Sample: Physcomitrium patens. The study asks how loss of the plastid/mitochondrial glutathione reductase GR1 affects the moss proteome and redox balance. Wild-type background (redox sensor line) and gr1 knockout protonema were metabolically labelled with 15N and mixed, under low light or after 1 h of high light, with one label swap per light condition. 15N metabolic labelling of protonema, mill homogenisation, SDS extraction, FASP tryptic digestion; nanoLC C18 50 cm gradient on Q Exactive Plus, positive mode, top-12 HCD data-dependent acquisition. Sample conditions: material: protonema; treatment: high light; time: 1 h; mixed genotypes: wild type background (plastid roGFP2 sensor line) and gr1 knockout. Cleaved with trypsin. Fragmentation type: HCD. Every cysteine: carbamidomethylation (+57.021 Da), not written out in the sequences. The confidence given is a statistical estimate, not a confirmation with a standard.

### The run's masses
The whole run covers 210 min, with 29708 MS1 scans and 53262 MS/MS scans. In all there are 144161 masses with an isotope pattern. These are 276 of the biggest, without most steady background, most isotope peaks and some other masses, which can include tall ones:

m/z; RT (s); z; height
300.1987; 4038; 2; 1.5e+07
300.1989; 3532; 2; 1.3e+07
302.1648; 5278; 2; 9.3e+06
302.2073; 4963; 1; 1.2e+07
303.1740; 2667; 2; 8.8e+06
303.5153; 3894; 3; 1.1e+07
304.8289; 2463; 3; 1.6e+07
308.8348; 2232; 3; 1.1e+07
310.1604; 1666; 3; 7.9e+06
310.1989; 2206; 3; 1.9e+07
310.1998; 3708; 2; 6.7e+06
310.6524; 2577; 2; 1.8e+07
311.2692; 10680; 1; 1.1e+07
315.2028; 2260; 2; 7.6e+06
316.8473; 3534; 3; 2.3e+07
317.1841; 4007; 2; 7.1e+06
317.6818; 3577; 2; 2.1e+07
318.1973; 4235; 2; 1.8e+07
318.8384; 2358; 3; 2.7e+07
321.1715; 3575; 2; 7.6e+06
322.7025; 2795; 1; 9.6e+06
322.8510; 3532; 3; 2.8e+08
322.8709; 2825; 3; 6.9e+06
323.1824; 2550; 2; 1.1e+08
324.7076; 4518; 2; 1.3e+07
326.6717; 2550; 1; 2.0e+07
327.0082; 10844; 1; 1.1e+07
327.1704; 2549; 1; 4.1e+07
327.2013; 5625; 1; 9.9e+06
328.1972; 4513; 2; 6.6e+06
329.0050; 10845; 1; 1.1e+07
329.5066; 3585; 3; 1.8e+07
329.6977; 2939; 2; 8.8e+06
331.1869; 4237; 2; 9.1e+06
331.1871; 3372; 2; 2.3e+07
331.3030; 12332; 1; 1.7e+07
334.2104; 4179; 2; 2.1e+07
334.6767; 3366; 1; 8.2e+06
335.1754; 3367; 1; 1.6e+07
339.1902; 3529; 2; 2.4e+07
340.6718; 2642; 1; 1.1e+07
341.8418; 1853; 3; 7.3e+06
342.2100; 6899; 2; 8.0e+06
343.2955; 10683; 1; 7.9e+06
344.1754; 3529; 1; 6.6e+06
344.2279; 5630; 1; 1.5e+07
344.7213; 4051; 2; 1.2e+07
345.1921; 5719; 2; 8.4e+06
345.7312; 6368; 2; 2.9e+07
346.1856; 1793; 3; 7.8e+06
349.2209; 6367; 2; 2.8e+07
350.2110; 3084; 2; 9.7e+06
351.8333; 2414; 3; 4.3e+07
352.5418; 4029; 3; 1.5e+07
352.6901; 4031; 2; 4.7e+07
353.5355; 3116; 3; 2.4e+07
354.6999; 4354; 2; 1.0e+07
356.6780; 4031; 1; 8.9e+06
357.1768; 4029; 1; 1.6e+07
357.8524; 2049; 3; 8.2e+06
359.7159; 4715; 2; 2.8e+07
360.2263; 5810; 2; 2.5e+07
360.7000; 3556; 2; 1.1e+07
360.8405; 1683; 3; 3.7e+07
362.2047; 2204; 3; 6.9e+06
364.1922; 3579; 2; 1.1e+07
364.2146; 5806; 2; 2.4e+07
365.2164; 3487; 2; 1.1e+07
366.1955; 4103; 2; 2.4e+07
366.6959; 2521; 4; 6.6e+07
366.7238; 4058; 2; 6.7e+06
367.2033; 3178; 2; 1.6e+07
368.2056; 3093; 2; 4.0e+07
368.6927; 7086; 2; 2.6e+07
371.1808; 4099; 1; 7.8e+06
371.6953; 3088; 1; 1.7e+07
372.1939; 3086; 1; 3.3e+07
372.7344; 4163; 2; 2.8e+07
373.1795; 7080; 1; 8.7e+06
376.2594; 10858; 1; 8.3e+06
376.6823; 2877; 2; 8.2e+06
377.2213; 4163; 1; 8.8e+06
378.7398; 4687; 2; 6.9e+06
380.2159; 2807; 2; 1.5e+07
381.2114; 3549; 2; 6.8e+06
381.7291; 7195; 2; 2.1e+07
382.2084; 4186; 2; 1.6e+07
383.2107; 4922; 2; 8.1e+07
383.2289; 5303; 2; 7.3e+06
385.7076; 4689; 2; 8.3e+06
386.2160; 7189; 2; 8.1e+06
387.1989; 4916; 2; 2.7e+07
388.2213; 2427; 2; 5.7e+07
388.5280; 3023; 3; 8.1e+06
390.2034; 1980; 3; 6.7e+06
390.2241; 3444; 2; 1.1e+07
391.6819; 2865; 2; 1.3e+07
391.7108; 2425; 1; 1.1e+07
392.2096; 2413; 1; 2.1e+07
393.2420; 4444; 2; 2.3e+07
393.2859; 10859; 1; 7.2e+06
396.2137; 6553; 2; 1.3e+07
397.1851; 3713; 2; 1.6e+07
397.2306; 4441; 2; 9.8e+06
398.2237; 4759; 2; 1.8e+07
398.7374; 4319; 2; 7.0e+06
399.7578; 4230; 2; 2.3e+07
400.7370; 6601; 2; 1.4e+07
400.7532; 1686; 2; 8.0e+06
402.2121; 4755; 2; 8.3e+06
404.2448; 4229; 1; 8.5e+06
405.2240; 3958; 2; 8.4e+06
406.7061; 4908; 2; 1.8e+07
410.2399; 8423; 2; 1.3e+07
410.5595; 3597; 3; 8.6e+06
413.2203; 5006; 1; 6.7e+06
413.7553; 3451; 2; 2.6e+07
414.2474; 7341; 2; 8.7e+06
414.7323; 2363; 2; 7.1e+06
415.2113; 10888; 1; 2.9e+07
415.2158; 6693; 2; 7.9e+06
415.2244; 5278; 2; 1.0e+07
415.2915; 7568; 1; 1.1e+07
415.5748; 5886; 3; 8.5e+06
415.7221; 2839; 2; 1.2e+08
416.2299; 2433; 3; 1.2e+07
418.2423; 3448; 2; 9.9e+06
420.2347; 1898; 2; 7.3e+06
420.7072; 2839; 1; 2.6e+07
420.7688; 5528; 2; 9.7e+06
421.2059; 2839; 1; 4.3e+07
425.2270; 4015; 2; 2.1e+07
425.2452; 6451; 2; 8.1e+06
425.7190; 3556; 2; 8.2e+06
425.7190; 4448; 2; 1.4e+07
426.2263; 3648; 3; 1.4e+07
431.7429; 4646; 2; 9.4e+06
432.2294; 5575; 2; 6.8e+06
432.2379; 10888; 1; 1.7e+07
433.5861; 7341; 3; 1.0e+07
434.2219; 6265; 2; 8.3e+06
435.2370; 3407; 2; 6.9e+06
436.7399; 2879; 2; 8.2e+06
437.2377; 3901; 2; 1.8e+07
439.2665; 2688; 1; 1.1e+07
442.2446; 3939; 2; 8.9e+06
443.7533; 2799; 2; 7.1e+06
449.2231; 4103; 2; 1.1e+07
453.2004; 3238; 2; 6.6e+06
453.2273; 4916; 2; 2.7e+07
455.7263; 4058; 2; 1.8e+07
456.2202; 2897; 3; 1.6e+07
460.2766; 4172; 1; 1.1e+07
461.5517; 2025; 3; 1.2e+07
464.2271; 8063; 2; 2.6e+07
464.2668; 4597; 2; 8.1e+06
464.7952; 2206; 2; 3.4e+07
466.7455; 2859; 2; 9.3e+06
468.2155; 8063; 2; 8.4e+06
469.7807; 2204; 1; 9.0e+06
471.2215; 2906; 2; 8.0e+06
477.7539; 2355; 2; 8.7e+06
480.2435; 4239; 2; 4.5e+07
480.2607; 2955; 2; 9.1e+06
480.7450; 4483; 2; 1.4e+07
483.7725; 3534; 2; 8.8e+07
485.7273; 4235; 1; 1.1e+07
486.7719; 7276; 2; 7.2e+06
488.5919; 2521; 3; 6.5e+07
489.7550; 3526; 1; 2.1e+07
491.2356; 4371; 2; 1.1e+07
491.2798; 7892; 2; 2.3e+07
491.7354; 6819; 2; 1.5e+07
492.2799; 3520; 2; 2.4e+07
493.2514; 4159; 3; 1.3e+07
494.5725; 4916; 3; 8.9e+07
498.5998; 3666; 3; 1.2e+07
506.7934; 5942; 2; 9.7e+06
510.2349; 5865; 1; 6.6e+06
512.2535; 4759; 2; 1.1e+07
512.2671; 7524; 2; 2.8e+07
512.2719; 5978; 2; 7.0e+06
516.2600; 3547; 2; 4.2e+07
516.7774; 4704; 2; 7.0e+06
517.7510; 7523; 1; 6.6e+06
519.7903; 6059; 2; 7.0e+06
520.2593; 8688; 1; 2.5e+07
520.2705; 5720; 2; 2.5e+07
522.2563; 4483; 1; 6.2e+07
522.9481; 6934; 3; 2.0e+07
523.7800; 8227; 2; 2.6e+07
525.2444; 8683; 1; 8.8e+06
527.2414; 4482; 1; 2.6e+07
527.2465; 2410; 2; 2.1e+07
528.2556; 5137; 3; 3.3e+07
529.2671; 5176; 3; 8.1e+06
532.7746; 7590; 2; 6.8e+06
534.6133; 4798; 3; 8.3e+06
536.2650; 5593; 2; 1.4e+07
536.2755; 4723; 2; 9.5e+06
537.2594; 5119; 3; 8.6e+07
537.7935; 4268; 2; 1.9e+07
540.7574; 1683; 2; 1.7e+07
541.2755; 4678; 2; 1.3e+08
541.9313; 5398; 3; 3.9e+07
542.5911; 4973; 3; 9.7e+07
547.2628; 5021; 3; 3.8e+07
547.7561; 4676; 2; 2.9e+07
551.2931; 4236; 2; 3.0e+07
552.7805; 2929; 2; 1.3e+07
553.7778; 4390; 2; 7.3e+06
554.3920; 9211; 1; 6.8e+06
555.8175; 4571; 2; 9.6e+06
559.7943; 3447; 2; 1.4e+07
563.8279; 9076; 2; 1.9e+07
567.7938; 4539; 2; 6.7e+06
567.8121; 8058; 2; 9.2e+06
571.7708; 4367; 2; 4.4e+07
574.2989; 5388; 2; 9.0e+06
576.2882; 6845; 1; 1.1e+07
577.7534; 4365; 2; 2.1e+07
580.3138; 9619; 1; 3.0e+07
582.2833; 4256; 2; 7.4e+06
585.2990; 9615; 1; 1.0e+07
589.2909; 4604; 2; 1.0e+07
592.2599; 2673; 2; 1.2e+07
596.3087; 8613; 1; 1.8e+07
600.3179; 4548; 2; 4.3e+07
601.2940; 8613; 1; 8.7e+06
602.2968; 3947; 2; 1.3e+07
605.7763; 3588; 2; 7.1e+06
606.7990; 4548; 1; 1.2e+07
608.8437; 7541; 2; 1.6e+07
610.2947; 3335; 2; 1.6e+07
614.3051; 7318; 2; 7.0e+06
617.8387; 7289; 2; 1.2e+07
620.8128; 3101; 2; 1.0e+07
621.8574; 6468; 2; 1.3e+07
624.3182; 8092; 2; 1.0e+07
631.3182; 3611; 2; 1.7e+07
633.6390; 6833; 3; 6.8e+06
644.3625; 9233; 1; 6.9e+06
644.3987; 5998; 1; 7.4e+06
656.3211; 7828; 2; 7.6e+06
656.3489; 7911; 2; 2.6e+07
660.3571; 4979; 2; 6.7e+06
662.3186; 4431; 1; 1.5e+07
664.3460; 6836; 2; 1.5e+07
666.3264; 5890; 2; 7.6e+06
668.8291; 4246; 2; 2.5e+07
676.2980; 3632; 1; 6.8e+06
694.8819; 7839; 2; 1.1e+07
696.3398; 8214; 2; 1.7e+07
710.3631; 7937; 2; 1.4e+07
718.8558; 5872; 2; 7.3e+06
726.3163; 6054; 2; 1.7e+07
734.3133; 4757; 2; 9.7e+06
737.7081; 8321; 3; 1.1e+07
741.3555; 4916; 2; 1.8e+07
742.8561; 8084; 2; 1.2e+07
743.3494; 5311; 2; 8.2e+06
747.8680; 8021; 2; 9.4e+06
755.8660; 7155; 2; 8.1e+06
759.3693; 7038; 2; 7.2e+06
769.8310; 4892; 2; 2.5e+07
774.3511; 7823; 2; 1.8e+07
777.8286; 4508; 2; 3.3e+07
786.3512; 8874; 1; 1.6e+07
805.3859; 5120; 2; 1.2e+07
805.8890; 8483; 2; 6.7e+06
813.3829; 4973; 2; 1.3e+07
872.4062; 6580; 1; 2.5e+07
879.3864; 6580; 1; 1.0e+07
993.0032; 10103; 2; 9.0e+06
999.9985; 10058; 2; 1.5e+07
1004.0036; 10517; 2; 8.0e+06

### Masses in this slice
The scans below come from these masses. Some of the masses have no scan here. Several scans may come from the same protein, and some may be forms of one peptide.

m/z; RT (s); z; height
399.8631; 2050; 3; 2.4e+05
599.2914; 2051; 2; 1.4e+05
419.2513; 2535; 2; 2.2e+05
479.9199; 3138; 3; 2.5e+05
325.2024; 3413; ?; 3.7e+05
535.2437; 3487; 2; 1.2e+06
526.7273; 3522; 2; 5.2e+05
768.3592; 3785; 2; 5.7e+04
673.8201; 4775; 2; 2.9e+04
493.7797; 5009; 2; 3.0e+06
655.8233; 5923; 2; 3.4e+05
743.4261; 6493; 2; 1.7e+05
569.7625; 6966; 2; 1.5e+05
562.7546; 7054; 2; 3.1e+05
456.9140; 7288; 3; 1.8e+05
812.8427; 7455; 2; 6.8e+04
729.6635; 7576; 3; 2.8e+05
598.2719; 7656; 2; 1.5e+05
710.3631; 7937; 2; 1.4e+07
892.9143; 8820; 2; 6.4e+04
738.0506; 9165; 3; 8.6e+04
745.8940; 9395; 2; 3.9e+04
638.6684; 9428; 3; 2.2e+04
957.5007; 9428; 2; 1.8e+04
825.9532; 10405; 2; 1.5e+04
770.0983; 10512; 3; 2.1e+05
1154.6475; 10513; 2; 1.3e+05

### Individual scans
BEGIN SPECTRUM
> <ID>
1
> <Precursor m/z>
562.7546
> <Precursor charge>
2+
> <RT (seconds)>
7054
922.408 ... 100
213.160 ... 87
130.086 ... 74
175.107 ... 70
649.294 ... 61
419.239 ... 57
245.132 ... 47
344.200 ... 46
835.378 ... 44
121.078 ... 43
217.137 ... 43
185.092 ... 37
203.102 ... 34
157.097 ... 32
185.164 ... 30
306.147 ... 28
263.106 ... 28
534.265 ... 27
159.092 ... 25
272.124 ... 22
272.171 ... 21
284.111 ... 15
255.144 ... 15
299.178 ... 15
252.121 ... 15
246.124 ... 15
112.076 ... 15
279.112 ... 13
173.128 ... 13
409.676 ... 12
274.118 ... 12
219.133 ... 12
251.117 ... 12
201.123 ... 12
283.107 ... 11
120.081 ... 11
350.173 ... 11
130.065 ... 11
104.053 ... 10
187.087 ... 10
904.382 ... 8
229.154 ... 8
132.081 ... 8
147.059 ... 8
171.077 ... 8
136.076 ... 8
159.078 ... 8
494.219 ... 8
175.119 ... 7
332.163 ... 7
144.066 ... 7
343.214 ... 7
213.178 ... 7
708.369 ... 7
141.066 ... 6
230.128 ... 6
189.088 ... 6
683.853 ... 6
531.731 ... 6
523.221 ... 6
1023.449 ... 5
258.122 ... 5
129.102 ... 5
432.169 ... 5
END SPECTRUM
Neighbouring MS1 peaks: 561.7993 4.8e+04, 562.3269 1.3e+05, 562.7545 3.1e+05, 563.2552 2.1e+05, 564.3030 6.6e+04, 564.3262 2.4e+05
Fragment annotation: 120.08 F immonium, 159.09 W immonium, 171.08 internal TS-H2O, 175.11 a2, 175.12 y1, 185.09 b2-H2O, 189.09 internal TS, 203.10 b2, 246.12 internal SW-CO, 255.14 y2-NH3, 272.12 b3-H2O, 272.17 y2, 274.12 internal SW, 409.68 y6-NH3^2, 419.24 y3, 534.27 y4, 649.29 y5, 835.38 y6, 904.38 y7-H2O, 922.41 y7, 1023.45 y8
Possible identities:
#1 TTSWDDFPR | 0.99
From: methylenetetrahydrofolate reductase (NADH) (LOC112276809, A9U4S7)

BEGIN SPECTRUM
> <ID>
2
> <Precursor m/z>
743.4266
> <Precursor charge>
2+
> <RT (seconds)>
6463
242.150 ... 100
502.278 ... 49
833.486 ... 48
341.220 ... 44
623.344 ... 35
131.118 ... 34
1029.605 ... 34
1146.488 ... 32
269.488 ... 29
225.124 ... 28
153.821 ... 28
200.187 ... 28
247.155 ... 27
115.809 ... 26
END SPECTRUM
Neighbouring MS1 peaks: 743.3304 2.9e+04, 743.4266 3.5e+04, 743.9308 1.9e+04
Fragment annotation: 225.12 b2-NH3, 242.15 b2, 341.22 y3, 623.34 y6, 833.49 y8, 1029.61 y10
Possible identities:
#1 LQSQPVPLPGQPPK | 0.90
From: Mitochondrial carnitine/acylcarnitine carrier-like protein (LOC112274251, A0A2K1IRF6)

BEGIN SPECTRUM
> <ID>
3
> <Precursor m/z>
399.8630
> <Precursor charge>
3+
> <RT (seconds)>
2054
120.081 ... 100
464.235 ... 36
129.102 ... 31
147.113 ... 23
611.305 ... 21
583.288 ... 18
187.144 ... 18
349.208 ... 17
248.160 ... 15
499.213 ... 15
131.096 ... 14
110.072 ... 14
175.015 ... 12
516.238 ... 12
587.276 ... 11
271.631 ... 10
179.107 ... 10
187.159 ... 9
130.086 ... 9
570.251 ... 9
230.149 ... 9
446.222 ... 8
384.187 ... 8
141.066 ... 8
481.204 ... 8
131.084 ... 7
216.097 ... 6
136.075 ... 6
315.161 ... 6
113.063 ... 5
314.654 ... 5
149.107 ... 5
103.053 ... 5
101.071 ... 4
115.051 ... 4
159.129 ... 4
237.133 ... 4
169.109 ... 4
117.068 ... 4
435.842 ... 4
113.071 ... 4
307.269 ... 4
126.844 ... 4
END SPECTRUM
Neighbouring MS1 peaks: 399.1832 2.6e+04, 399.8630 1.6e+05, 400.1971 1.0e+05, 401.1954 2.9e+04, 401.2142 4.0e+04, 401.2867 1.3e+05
Fragment annotation: 120.08 F immonium, 129.10 y1-H2O, 130.09 y1-NH3, 147.11 y1, 230.15 y2-H2O, 248.16 y2, 315.16 b3, 349.21 y3, 384.19 b4-H2O, 446.22 y4-H2O, 464.24 y4, 499.21 b5-NH3, 516.24 b5, 570.25 b6-NH3, 587.28 b6, 611.31 y5
Possible identities:
#1 KDASNAFDTTK | 0.99
From: LysM domain-containing protein (PHYPA_026757, A0A2K1IME1)

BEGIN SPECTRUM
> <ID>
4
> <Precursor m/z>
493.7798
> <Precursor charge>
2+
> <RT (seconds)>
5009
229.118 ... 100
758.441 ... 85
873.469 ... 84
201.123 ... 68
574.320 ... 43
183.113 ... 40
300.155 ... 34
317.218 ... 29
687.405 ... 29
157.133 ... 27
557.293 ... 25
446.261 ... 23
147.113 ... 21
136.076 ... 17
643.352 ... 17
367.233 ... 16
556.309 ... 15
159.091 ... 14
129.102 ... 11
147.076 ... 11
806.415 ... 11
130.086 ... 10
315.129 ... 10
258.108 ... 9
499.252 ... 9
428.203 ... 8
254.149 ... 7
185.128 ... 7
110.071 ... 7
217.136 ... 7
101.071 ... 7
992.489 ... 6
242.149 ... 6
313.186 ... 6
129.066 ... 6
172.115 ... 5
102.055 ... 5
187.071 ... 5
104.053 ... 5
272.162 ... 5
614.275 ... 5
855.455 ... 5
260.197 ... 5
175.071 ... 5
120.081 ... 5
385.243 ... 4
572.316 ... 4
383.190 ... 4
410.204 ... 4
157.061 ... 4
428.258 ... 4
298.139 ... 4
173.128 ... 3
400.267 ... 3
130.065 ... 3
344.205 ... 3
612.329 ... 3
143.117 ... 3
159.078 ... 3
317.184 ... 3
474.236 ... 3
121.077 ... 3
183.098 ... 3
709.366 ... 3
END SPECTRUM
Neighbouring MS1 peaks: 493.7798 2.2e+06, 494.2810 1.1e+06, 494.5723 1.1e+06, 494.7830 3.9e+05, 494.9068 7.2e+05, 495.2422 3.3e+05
Fragment annotation: 101.07 Q immonium, 102.06 E immonium, 129.10 y1-H2O, 130.09 y1-NH3, 147.11 y1, 157.13 internal AI-CO, 185.13 internal AI, 187.07 internal DA, 201.12 a2, 229.12 b2, 242.15 internal IQ, 258.11 internal QE, 260.20 y2, 272.16 a3, 300.16 b3, 313.19 internal AIQ, 315.13 internal QEG, 317.22 y3, 344.21 y6^2, 446.26 y4, 556.31 y5-H2O, 557.29 y5-NH3, 574.32 y5, 687.41 y6, 758.44 y7, 855.46 y8-H2O, 873.47 y8
Possible identities:
#1 LDAIQEGIK | 0.99
From: ATP synthase epsilon chain, chloroplastic (atpE, Q6YXR2)
Likely interfering peptide: SSDSIWYGADRPK [z=3] - 175.07 b2, 400.27 y3, 643.35 y6, 806.42 y7, 992.49 y8

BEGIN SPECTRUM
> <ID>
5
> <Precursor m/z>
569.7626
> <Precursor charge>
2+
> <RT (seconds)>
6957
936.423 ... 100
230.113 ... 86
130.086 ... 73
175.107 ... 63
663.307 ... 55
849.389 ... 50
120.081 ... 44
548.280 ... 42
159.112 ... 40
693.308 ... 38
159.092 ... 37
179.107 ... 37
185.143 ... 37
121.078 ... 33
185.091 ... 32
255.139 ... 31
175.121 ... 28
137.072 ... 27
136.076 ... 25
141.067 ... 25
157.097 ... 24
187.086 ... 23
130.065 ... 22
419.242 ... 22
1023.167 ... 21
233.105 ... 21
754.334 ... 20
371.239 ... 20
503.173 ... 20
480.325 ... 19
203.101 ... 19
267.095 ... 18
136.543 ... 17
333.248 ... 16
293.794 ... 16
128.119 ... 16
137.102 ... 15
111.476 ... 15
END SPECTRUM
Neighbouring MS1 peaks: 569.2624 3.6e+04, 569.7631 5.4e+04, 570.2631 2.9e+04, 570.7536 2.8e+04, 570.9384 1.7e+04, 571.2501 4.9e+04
Fragment annotation: 120.08 F immonium, 159.09 W immonium, 175.11 a2, 175.12 y1, 185.09 b2-H2O, 203.10 b2, 419.24 y3, 548.28 y4, 663.31 y5, 849.39 y6, 936.42 y7
Possible identities:
#1 TTSWDEFPR | 0.99
From: a variant or close relative of methylenetetrahydrofolate reductase (NADH) (LOC112276809, A9U4S7)

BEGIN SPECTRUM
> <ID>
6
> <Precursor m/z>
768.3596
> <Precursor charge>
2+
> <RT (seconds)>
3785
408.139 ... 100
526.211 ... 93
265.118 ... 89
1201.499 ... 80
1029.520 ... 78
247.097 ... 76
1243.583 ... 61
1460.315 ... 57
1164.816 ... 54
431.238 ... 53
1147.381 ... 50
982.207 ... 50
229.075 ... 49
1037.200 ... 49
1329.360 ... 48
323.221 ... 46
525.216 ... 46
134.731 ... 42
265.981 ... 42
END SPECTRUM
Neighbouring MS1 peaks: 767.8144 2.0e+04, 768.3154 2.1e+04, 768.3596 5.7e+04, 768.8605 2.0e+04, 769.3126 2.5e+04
Fragment annotation: 265.12 a2, 408.14 b3, 431.24 y4, 1029.52 y9, 1243.58 y11
Possible identities:
#1 YEDVQENQVAANR | 0.90
From: Coatomer subunit beta (LOC112283599, A9TST3)

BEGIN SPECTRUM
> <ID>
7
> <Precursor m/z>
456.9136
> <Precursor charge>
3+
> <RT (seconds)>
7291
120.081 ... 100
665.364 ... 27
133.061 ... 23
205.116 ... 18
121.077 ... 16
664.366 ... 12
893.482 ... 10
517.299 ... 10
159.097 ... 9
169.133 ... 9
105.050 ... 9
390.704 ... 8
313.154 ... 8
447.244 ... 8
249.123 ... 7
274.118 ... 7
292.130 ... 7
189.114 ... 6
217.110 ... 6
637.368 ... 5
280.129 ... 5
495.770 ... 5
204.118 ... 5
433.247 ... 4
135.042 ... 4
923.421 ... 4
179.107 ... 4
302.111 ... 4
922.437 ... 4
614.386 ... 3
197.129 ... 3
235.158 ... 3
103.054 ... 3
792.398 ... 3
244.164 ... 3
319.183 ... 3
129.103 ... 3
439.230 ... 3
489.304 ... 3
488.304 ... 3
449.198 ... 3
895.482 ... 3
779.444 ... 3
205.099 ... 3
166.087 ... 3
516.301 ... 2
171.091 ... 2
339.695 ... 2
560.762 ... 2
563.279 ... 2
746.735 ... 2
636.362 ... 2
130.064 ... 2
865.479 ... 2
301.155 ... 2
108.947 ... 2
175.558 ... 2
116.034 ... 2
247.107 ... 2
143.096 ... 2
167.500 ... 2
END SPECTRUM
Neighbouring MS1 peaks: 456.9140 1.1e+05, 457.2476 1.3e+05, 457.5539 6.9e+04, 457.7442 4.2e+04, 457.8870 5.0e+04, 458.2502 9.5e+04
Fragment annotation: 116.03 y1-NH3, 120.08 F immonium, 133.06 y1, 280.13 y2, 390.70 b8^2, 447.24 b9^2, 495.77 b10^2, 893.48 b9
Possible identities:
#1 KGGTEHLGLPVFN | 0.65
#2 another sequence or form | 0.35
From: Succinate--CoA ligase [ADP-forming] subunit alpha, mitochondrial (LOC112291887, A9SHI9), if the peptide is right

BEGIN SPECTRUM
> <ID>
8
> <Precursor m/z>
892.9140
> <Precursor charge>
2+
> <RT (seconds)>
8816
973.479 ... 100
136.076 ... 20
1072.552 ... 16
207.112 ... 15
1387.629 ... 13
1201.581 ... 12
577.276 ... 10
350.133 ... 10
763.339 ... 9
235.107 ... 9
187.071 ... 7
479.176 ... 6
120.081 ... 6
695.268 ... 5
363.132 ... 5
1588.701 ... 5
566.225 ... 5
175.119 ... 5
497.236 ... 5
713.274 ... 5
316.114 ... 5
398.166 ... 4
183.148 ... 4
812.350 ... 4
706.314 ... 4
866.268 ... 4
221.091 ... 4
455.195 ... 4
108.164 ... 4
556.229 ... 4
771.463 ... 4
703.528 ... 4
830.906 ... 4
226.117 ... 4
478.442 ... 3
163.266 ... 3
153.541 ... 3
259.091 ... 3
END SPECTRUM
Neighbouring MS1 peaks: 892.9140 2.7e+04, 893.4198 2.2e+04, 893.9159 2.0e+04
Fragment annotation: 120.08 F immonium, 136.08 Y immonium, 175.12 y1, 187.07 internal GE, 207.11 a2, 221.09 internal YG, 235.11 b2, 259.09 internal EE, 316.11 internal GEE, 350.13 internal YGE, 398.17 b3, 455.20 b4, 479.18 internal YGEE, 566.23 b5-H2O, 577.28 y4, 695.27 b6-H2O, 706.31 y5, 713.27 b6, 763.34 y6, 812.35 b7, 973.48 y8, 1072.55 y9, 1201.58 y10, 1387.63 y12
Possible identities:
#1 SFYGEEVPIGELCER | 0.99
From: Proteasome subunit alpha type (LOC112278361, A9TEJ5)

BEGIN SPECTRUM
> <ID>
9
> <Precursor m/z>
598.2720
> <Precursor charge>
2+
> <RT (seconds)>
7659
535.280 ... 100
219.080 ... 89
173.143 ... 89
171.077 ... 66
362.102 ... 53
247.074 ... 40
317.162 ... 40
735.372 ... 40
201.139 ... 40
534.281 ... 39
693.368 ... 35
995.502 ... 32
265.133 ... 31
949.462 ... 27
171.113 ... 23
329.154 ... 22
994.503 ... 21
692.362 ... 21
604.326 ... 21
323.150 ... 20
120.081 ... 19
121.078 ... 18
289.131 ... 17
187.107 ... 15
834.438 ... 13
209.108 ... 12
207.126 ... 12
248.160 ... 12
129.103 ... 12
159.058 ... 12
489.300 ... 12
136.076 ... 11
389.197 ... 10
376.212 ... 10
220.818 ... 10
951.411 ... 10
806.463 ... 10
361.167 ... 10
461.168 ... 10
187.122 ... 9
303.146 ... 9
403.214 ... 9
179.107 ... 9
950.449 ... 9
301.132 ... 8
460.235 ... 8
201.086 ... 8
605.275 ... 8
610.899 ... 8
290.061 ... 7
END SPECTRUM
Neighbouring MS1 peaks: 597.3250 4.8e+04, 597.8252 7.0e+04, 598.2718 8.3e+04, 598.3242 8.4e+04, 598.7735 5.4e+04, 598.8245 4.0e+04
Fragment annotation: 129.10 y1-H2O, 219.08 a2, 247.07 b2, 248.16 y2, 362.10 b3, 376.21 y3, 461.17 b4, 489.30 y4, 604.33 y5, 735.37 y6, 834.44 y7, 949.46 y8
Possible identities:
#1 DMDVMDLQTK | 0.99
From: Germin-like protein (LOC112275532, A9SIF1)

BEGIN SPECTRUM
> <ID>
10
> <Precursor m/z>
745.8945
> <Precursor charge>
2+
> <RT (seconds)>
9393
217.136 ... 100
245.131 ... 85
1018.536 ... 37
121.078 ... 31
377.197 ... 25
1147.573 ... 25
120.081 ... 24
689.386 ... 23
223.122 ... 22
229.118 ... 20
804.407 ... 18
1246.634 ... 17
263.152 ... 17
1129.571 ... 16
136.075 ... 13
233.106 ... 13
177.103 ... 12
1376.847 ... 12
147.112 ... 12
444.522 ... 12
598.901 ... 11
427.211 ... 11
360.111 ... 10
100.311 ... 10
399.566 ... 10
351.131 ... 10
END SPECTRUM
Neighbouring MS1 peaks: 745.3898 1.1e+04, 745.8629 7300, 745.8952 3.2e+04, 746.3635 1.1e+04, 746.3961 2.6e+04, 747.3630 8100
Fragment annotation: 147.11 y1, 217.14 a2, 229.12 internal VE, 245.13 b2, 689.39 y7, 804.41 y8, 1018.54 y10, 1129.57 y11-H2O, 1147.57 y11, 1246.63 y12
Possible identities:
#1 MLVETLDGALDSVK | 0.90
From: methylenetetrahydrofolate reductase (NADH) (LOC112276809, A9U4S7)

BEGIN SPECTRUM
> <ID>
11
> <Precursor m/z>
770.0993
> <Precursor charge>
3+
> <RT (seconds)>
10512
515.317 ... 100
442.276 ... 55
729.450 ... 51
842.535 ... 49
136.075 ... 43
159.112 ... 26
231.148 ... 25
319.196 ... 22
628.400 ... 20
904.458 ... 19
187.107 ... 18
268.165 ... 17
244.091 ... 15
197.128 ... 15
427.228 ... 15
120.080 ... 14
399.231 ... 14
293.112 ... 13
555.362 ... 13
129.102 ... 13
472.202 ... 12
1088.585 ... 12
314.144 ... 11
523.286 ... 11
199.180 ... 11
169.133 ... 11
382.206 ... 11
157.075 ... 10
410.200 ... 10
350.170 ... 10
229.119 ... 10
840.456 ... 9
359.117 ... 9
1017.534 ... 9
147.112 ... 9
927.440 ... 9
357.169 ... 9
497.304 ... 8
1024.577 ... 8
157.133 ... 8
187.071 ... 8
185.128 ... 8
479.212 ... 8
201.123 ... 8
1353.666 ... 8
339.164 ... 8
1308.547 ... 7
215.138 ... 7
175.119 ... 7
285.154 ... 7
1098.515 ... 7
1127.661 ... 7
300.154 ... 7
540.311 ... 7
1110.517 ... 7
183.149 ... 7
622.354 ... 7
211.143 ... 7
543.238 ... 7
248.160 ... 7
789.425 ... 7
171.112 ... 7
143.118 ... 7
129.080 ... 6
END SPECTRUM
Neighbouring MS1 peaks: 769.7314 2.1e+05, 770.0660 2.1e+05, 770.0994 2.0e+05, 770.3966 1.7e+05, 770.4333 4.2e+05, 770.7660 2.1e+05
Fragment annotation: 129.10 y1-H2O, 147.11 y1, 201.12 y4-NH3^2, 244.09 internal GDA, 248.16 y2, 268.17 internal PVA, 285.15 internal NGI, 300.15 internal DAL, 314.14 b4, 319.20 y3, 359.12 internal DAGD, 399.23 a5, 410.20 b5-NH3, 427.23 b5, 497.30 y5-H2O, 515.32 y5, 523.29 b6-NH3, 540.31 b6, 622.35 b7-NH3, 628.40 y6, 729.45 y7, 842.54 y8, 1127.66 y11, 1353.67 b15
Possible identities:
#1 AANGIIVGDALDAGDIITIPVATK | 0.99
From: LysM domain-containing protein (PHYPA_026757, A0A2K1IME1)
Likely interfering peptide: SVYEPMQTGLIAIDSM[+15.9949]IPIGR [z=3] - 175.12 y1, 187.11 b2, 350.17 b3, 442.28 y4, 479.21 b4, 555.36 y5, 789.43 y7, 904.46 y8, 1017.53 y9

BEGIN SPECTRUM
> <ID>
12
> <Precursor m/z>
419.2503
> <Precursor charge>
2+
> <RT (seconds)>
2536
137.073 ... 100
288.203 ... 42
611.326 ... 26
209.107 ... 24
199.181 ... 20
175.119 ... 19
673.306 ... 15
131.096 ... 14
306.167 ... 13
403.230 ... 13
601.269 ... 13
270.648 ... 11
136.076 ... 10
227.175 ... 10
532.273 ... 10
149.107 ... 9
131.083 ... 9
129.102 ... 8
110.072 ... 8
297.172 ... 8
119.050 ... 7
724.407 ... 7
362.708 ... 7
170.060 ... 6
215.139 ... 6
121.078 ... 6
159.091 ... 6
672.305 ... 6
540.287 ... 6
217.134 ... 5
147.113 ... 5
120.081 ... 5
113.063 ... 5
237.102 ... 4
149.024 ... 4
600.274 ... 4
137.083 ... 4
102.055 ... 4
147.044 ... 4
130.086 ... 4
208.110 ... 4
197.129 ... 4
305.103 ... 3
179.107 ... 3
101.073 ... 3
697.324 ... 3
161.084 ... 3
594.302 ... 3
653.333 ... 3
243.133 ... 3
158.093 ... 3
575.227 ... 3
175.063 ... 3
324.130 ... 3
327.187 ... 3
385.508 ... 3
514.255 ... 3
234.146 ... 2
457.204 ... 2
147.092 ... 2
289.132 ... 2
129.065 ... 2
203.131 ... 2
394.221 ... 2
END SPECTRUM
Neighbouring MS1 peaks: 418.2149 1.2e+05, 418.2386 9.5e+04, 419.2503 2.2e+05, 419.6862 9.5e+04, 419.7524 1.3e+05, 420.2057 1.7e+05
Fragment annotation: 110.07 H immonium, 158.09 y1-NH3, 175.12 y1, 199.18 a2, 227.18 b2, 270.65 y4^2, 288.20 y2, 306.17 y5^2, 324.13 internal AHD, 362.71 y6^2, 403.23 y3, 540.29 y4, 594.30 y5-NH3, 611.33 y5, 724.41 y6
Possible identities:
#1 ILAHDIR | 0.99
From: methylenetetrahydrofolate reductase (NADH) (LOC112276809, A9U4S7)

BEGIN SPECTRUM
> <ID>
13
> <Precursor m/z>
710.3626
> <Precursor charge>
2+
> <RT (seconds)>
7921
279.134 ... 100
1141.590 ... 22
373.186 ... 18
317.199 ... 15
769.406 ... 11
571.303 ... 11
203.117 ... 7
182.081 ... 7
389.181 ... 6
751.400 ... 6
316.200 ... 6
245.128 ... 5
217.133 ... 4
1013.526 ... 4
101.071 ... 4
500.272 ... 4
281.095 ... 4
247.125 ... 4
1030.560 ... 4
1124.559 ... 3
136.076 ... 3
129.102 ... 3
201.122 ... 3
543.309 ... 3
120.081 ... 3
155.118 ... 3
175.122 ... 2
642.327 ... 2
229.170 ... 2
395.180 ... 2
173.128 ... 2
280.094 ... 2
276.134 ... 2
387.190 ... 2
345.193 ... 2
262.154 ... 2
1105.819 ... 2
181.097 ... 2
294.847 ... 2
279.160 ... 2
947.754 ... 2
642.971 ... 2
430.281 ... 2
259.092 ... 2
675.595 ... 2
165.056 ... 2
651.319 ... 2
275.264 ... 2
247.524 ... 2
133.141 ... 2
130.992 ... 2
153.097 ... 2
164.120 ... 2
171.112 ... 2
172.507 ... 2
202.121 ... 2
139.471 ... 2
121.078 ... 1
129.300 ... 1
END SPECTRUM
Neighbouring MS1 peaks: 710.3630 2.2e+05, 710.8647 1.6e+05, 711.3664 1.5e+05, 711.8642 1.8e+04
Fragment annotation: 175.12 y1, 245.13 y2-NH3, 262.15 y2, 373.19 y3-H2O, 543.31 b5, 651.32 y5, 751.40 b7-H2O, 769.41 b7
Possible identities:
#1 KVDISEPM[+15.9949]LESR | 0.90
From: NPH3 domain-containing protein (LOC112290235, A0A7I4AHF1)

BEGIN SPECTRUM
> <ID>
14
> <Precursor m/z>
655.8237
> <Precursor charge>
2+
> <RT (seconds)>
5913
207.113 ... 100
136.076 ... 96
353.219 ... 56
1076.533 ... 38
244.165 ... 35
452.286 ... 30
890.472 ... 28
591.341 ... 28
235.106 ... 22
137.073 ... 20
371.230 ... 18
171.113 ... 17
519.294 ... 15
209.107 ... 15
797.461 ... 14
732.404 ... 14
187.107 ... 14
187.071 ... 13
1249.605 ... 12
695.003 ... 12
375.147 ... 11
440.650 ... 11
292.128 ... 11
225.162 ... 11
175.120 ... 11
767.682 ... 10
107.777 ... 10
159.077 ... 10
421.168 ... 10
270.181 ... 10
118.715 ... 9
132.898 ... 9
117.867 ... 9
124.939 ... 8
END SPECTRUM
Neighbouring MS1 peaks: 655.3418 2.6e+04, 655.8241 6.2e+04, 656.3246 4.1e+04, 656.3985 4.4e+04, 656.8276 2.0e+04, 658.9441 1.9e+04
Fragment annotation: 175.12 y1, 207.11 a2, 235.11 b2, 292.13 b3, 421.17 b4, 890.47 y8, 1076.53 y10
Possible identities:
#1 FSGESVSSLQNR | 0.50
#2 another sequence or form | 0.50
From: Dipeptidyl peptidase 3 (LOC112286215, A0A7I4EII4), if the peptide is right

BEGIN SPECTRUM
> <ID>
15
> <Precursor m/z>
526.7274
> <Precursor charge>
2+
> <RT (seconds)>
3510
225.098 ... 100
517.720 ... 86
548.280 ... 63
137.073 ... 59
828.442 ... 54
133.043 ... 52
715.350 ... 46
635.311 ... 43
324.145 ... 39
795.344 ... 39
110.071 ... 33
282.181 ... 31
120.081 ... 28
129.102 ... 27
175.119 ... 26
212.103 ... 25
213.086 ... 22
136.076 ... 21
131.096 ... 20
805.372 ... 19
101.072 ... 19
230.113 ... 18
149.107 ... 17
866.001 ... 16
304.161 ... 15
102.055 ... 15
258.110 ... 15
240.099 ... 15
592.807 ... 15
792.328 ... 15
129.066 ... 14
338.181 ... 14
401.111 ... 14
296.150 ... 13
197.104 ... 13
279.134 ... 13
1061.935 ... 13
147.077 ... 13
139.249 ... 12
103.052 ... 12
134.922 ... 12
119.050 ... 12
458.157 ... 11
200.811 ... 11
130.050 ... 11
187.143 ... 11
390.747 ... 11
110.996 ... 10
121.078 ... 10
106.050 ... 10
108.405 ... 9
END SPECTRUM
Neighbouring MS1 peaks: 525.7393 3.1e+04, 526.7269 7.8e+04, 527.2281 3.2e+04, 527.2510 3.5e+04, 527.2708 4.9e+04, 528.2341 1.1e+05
Fragment annotation: 101.07 a1, 102.06 E immonium, 120.08 F immonium, 133.04 C(cam) immonium, 175.12 y1, 230.11 a2, 240.10 b2-H2O, 258.11 b2, 304.16 y2, 401.11 b3-NH3, 517.72 parent-H2O^2, 548.28 y4, 635.31 y5, 795.34 y6
Possible identities:
#1 QECSPFER | 0.99
From: Endoplasmic reticulum transmembrane protein (LOC112284360, A0A2K1KCJ7)

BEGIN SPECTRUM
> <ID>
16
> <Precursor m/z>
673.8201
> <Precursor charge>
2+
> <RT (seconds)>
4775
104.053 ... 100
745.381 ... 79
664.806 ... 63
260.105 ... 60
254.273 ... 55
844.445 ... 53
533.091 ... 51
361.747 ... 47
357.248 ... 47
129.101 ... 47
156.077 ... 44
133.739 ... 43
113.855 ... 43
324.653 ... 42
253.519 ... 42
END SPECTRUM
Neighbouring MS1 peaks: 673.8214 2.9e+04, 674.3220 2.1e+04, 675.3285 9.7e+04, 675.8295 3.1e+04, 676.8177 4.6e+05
Fragment annotation: 104.05 M immonium, 260.11 b2, 664.81 parent-H2O^2, 745.38 y6, 844.45 y7
Possible identities:
#1 MQQDVLQAEER | 0.90
From: Endoplasmic reticulum transmembrane protein (LOC112284360, A0A2K1KCJ7)

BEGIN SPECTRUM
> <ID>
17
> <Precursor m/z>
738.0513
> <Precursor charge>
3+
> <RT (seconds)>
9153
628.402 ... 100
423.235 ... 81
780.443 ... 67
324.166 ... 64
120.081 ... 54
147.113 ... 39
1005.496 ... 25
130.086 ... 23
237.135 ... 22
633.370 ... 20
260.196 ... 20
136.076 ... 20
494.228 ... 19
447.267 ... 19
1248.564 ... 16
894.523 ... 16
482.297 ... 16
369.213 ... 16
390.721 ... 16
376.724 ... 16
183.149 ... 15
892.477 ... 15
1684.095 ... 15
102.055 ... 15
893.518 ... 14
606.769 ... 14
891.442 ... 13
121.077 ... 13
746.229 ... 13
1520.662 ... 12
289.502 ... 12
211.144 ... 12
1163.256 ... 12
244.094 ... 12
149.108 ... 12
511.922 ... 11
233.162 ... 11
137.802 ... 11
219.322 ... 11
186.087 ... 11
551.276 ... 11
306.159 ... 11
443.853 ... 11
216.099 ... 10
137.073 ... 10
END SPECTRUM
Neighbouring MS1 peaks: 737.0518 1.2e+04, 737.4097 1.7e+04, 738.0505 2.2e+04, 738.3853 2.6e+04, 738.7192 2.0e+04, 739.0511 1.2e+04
Fragment annotation: 102.06 E immonium, 120.08 F immonium, 130.09 y1-NH3, 147.11 y1, 183.15 internal PL-CO, 186.09 internal AN, 211.14 internal PL, 216.10 internal NE-CO, 237.14 internal VH, 244.09 internal NE, 260.20 y2, 306.16 b3-H2O, 324.17 b3, 369.21 internal PGTL, 390.72 b7^2, 423.24 b4, 447.27 b8^2, 482.30 internal PGTLI, 628.40 y6, 633.37 b6, 780.44 b7, 893.52 b8, 894.52 b8 isotope, 1005.50 y9, 1248.56 y11
Possible identities:
#1 SVHVPLFIANEDM[+15.9949]DPGTLIK | 0.99
From: Rhodanese domain-containing protein (LOC112288082, A0A2K1JYR4)

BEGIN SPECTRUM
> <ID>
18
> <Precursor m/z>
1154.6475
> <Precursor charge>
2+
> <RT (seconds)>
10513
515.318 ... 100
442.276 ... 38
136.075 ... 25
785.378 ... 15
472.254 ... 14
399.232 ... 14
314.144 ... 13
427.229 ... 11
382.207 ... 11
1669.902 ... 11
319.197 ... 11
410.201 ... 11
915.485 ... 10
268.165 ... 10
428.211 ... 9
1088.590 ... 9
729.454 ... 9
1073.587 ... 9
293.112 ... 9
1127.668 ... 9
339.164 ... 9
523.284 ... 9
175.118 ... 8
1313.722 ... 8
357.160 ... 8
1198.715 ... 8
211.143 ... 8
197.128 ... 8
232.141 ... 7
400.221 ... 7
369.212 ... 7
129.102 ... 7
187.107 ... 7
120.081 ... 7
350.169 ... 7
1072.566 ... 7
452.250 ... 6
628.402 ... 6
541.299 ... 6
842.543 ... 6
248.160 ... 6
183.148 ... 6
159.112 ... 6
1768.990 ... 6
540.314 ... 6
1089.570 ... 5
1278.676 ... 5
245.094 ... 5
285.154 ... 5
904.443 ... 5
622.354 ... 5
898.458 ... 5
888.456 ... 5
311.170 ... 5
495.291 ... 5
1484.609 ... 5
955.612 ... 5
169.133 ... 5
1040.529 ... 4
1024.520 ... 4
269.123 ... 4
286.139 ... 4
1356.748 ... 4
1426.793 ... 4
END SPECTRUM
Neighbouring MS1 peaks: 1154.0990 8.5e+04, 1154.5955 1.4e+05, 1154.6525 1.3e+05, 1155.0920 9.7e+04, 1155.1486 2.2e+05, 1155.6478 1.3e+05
The same neutral mass as scan 11, at another charge and at about the same time. Recurring here: that scan's b6, y2, y3, y5, y6, y7, y8 and y11.
Fragment annotation: 129.10 y1-H2O, 248.16 y2, 268.17 internal PVA, 285.15 internal NGI, 286.14 internal GDI, 314.14 b4, 319.20 y3, 369.21 internal PVAT, 399.23 a5, 410.20 b5-NH3, 427.23 b5, 515.32 y5, 523.28 b6-NH3, 540.31 b6, 622.35 b7-NH3, 628.40 y6, 729.45 y7, 842.54 y8, 955.61 y9, 1127.67 y11, 1198.72 y12, 1313.72 y13, 1426.79 y14, 1669.90 y17, 1768.99 y18
Possible identities:
#1 AANGIIVGDALDAGDIITIPVATK | 0.99
From: LysM domain-containing protein (PHYPA_026757, A0A2K1IME1)

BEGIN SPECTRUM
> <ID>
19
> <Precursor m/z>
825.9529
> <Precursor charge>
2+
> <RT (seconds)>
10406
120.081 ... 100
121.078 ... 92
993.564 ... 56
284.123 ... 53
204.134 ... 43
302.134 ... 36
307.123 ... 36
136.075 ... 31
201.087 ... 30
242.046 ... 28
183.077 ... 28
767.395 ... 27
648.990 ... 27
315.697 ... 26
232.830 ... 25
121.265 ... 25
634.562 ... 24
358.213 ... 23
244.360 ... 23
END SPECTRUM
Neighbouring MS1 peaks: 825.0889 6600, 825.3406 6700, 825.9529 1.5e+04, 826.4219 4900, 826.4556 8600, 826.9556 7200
Fragment annotation: 136.08 Y immonium, 183.08 b2-H2O, 201.09 b2, 204.13 y2, 284.12 b3-H2O, 302.13 b3, 767.40 y7, 993.56 y9
Possible identities:
#1 EATLGSVLLGEITYGK | 0.90
From: Tripeptidyl-peptidase 2 (LOC112278876, A0A2K1L404)

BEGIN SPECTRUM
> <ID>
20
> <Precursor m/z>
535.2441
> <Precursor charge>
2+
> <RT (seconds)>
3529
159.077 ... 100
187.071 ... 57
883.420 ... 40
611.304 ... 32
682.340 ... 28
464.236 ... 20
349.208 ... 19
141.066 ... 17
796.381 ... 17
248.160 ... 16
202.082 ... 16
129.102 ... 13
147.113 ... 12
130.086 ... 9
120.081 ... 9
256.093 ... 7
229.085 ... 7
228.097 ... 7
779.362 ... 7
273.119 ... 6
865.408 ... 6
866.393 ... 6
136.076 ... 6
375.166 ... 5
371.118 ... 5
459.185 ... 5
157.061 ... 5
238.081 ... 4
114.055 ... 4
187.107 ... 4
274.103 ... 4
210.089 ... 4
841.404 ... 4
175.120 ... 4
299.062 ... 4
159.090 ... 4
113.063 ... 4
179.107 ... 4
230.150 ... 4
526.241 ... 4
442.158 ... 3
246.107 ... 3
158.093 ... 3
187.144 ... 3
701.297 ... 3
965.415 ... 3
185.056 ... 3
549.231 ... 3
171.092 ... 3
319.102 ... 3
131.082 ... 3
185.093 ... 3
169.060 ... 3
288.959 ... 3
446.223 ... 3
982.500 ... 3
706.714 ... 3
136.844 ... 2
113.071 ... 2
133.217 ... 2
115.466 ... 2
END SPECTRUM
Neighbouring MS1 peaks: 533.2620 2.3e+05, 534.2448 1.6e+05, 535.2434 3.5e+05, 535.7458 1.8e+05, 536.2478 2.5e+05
Relative to scan 3, the neutral mass is about 128.09 Da lighter. Shared peaks include scan 3's y1, y2, y3, y4 and y5. Shifted by that mass: scan 3's b3 to 187.07 (b2 here), b6 to 459.19 (b5 here).
Fragment annotation: 120.08 F immonium, 129.10 y1-H2O, 130.09 y1-NH3, 147.11 y1, 159.08 a2, 169.06 b2-H2O, 187.07 b2, 202.08 internal SN, 230.15 y2-H2O, 246.11 a3, 248.16 y2, 256.09 b3-H2O, 273.12 internal ASN, 274.10 b3, 349.21 y3, 371.12 b4-NH3, 442.16 b5-NH3, 446.22 y4-H2O, 459.19 b5, 464.24 y4, 526.24 parent-H2O^2, 611.30 y5, 682.34 y6, 779.36 y7-NH3, 796.38 y7, 865.41 y8-H2O, 866.39 y8-NH3, 883.42 y8
Possible identities:
#1 DASNAFDTTK | 0.99
From: LysM domain-containing protein (PHYPA_026757, A0A2K1IME1)

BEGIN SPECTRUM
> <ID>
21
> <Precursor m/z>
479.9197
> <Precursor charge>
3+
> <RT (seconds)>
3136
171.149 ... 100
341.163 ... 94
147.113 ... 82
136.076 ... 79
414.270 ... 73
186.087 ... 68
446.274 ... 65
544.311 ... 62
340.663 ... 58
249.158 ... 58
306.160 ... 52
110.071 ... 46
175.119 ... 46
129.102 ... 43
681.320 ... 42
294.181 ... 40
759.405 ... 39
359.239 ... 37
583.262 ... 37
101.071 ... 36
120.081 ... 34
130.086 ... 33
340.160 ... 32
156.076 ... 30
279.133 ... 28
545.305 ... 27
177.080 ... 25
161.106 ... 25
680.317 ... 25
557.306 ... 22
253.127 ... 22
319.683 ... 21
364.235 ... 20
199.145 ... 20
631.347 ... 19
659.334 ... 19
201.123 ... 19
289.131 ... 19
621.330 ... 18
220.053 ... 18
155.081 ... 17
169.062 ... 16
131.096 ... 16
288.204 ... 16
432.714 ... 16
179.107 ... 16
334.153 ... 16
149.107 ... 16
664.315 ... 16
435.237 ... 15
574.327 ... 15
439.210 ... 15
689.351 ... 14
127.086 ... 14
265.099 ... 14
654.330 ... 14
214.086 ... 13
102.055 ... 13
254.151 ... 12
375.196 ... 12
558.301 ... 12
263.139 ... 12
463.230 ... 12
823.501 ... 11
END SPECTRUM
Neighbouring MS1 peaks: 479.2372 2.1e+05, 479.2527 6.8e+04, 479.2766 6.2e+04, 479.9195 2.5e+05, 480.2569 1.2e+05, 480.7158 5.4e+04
Fragment annotation: 101.07 Q immonium, 102.06 E immonium, 110.07 H immonium, 175.12 y1, 288.20 y2, 359.24 y3, 364.24 b3, 375.20 b6^2, 432.71 b7^2, 446.27 y4, 557.31 y5-NH3, 574.33 y5, 621.33 b5, 654.33 y11-NH3^2, 689.35 y6
Possible identities:
#1 LLHQEQDQSALR | 0.99
From: Coatomer subunit beta (LOC112283599, A9TST3)

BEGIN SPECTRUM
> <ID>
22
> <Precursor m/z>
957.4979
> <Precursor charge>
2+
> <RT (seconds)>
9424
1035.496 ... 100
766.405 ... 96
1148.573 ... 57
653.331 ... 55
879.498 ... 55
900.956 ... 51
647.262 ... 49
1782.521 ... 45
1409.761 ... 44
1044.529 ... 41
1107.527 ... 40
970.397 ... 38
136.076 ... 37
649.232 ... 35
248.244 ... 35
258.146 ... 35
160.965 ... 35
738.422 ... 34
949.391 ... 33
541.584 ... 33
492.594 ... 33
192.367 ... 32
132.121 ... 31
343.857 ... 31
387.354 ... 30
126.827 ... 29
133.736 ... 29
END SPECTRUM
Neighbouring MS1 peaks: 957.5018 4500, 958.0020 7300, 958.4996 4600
Fragment annotation: 136.08 Y immonium, 258.15 y2-H2O, 647.26 internal PDAAEY, 653.33 b6, 766.41 b7, 879.50 b8, 900.96 y16^2, 1035.50 y9, 1148.57 y10
Possible identities:
#1 LPQGEQLIPDAAEYIEK | 0.90
From: a variant or close relative of Coatomer subunit beta (LOC112283599, A9TST3)

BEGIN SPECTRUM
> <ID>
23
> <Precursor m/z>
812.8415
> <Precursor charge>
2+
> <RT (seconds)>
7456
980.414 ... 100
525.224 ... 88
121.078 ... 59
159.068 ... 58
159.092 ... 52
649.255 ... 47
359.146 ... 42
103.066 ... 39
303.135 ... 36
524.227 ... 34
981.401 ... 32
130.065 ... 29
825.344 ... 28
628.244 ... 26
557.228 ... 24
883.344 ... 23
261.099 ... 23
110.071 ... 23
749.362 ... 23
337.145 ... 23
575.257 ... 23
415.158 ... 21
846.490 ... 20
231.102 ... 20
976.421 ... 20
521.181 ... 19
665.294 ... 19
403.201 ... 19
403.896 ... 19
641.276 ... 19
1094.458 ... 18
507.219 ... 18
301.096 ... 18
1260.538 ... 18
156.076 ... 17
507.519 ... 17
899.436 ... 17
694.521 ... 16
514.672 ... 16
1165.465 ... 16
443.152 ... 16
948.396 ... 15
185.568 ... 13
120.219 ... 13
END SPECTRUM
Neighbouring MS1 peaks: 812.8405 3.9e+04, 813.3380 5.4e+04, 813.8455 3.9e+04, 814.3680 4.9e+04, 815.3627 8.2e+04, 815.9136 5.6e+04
Fragment annotation: 110.07 H immonium, 156.08 y1, 159.09 W immonium, 628.24 b6-NH3, 649.26 y6, 883.34 y8, 976.42 b9, 980.41 y9, 1094.46 y10
Possible identities:
#1 WGDTANPAYGSFSDH | 0.80
#2 another sequence or form | 0.20
From: methylenetetrahydrofolate reductase (NADH) (LOC112276809, A9U4S7), if the peptide is right

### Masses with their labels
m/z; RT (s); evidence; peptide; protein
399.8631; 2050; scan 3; KDASNAFDTTK; LysM domain-containing protein (A0A2K1IME1)
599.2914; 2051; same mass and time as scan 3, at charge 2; KDASNAFDTTK; LysM domain-containing protein (A0A2K1IME1)
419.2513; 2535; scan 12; ILAHDIR; methylenetetrahydrofolate reductase (NADH) (A9U4S7)
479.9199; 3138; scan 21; LLHQEQDQSALR; Coatomer subunit beta (A9TST3)
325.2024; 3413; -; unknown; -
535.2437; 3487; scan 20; DASNAFDTTK; LysM domain-containing protein (A0A2K1IME1)
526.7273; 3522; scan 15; QECSPFER; Endoplasmic reticulum transmembrane protein (A0A2K1KCJ7)
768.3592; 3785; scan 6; YEDVQENQVAANR; Coatomer subunit beta (A9TST3)
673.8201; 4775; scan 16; MQQDVLQAEER; Endoplasmic reticulum transmembrane protein (A0A2K1KCJ7)
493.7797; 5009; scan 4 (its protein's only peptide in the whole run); LDAIQEGIK; atpE (rests on one peptide)
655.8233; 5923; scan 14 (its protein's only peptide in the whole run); FSGESVSSLQNR (only a guess); Dipeptidyl peptidase 3 (A0A7I4EII4), if the peptide is right (rests on one peptide)
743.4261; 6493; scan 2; LQSQPVPLPGQPPK; Mitochondrial carnitine/acylcarnitine carrier-like protein (A0A2K1IRF6)
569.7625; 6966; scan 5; TTSWDEFPR; a variant or close relative of methylenetetrahydrofolate reductase (NADH) (A9U4S7)
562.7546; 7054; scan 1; TTSWDDFPR; methylenetetrahydrofolate reductase (NADH) (A9U4S7)
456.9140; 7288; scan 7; KGGTEHLGLPVFN (uncertain); Succinate--CoA ligase [ADP-forming] subunit alpha, mitochondrial (A9SHI9), if the peptide is right
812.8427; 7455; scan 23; WGDTANPAYGSFSDH (uncertain); methylenetetrahydrofolate reductase (NADH) (A9U4S7), if the peptide is right
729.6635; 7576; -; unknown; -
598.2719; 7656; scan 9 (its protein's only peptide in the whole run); DMDVMDLQTK; Germin-like protein (A9SIF1) (rests on one peptide)
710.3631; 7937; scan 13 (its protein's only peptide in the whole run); KVDISEPM[+15.9949]LESR; NPH3 domain-containing protein (A0A7I4AHF1) (rests on one peptide)
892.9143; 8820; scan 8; SFYGEEVPIGELCER; Proteasome subunit alpha type (A9TEJ5)
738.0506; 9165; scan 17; SVHVPLFIANEDM[+15.9949]DPGTLIK; Rhodanese domain-containing protein (A0A2K1JYR4)
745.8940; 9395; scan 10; MLVETLDGALDSVK; methylenetetrahydrofolate reductase (NADH) (A9U4S7)
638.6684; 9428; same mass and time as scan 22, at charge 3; LPQGEQLIPDAAEYIEK; a variant or close relative of Coatomer subunit beta (A9TST3)
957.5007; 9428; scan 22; LPQGEQLIPDAAEYIEK; a variant or close relative of Coatomer subunit beta (A9TST3)
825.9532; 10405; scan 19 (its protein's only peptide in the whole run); EATLGSVLLGEITYGK; Tripeptidyl-peptidase 2 (A0A2K1L404) (rests on one peptide)
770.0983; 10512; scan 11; AANGIIVGDALDAGDIITIPVATK; LysM domain-containing protein (A0A2K1IME1)
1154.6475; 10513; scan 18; AANGIIVGDALDAGDIITIPVATK; LysM domain-containing protein (A0A2K1IME1)

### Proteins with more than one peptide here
- Scans 1, 5, 10 and 12: 4 peptides of methylenetetrahydrofolate reductase (NADH) (LOC112276809, A9U4S7) or of its close relatives. Scan 23 may belong here too.
- Scans 3, 11, 18 and 20: 3 peptides of LysM domain-containing protein (PHYPA_026757, A0A2K1IME1). These scans cover residues 54-64 and 281-304 of its 304 residues.
- Scans 6, 21 and 22: 3 peptides of Coatomer subunit beta (LOC112283599, A9TST3) or of its close relatives.
- Scans 15 and 16: 2 peptides of Endoplasmic reticulum transmembrane protein (LOC112284360, A0A2K1KCJ7). These scans cover residues 72-79 and 112-122 of its 129 residues.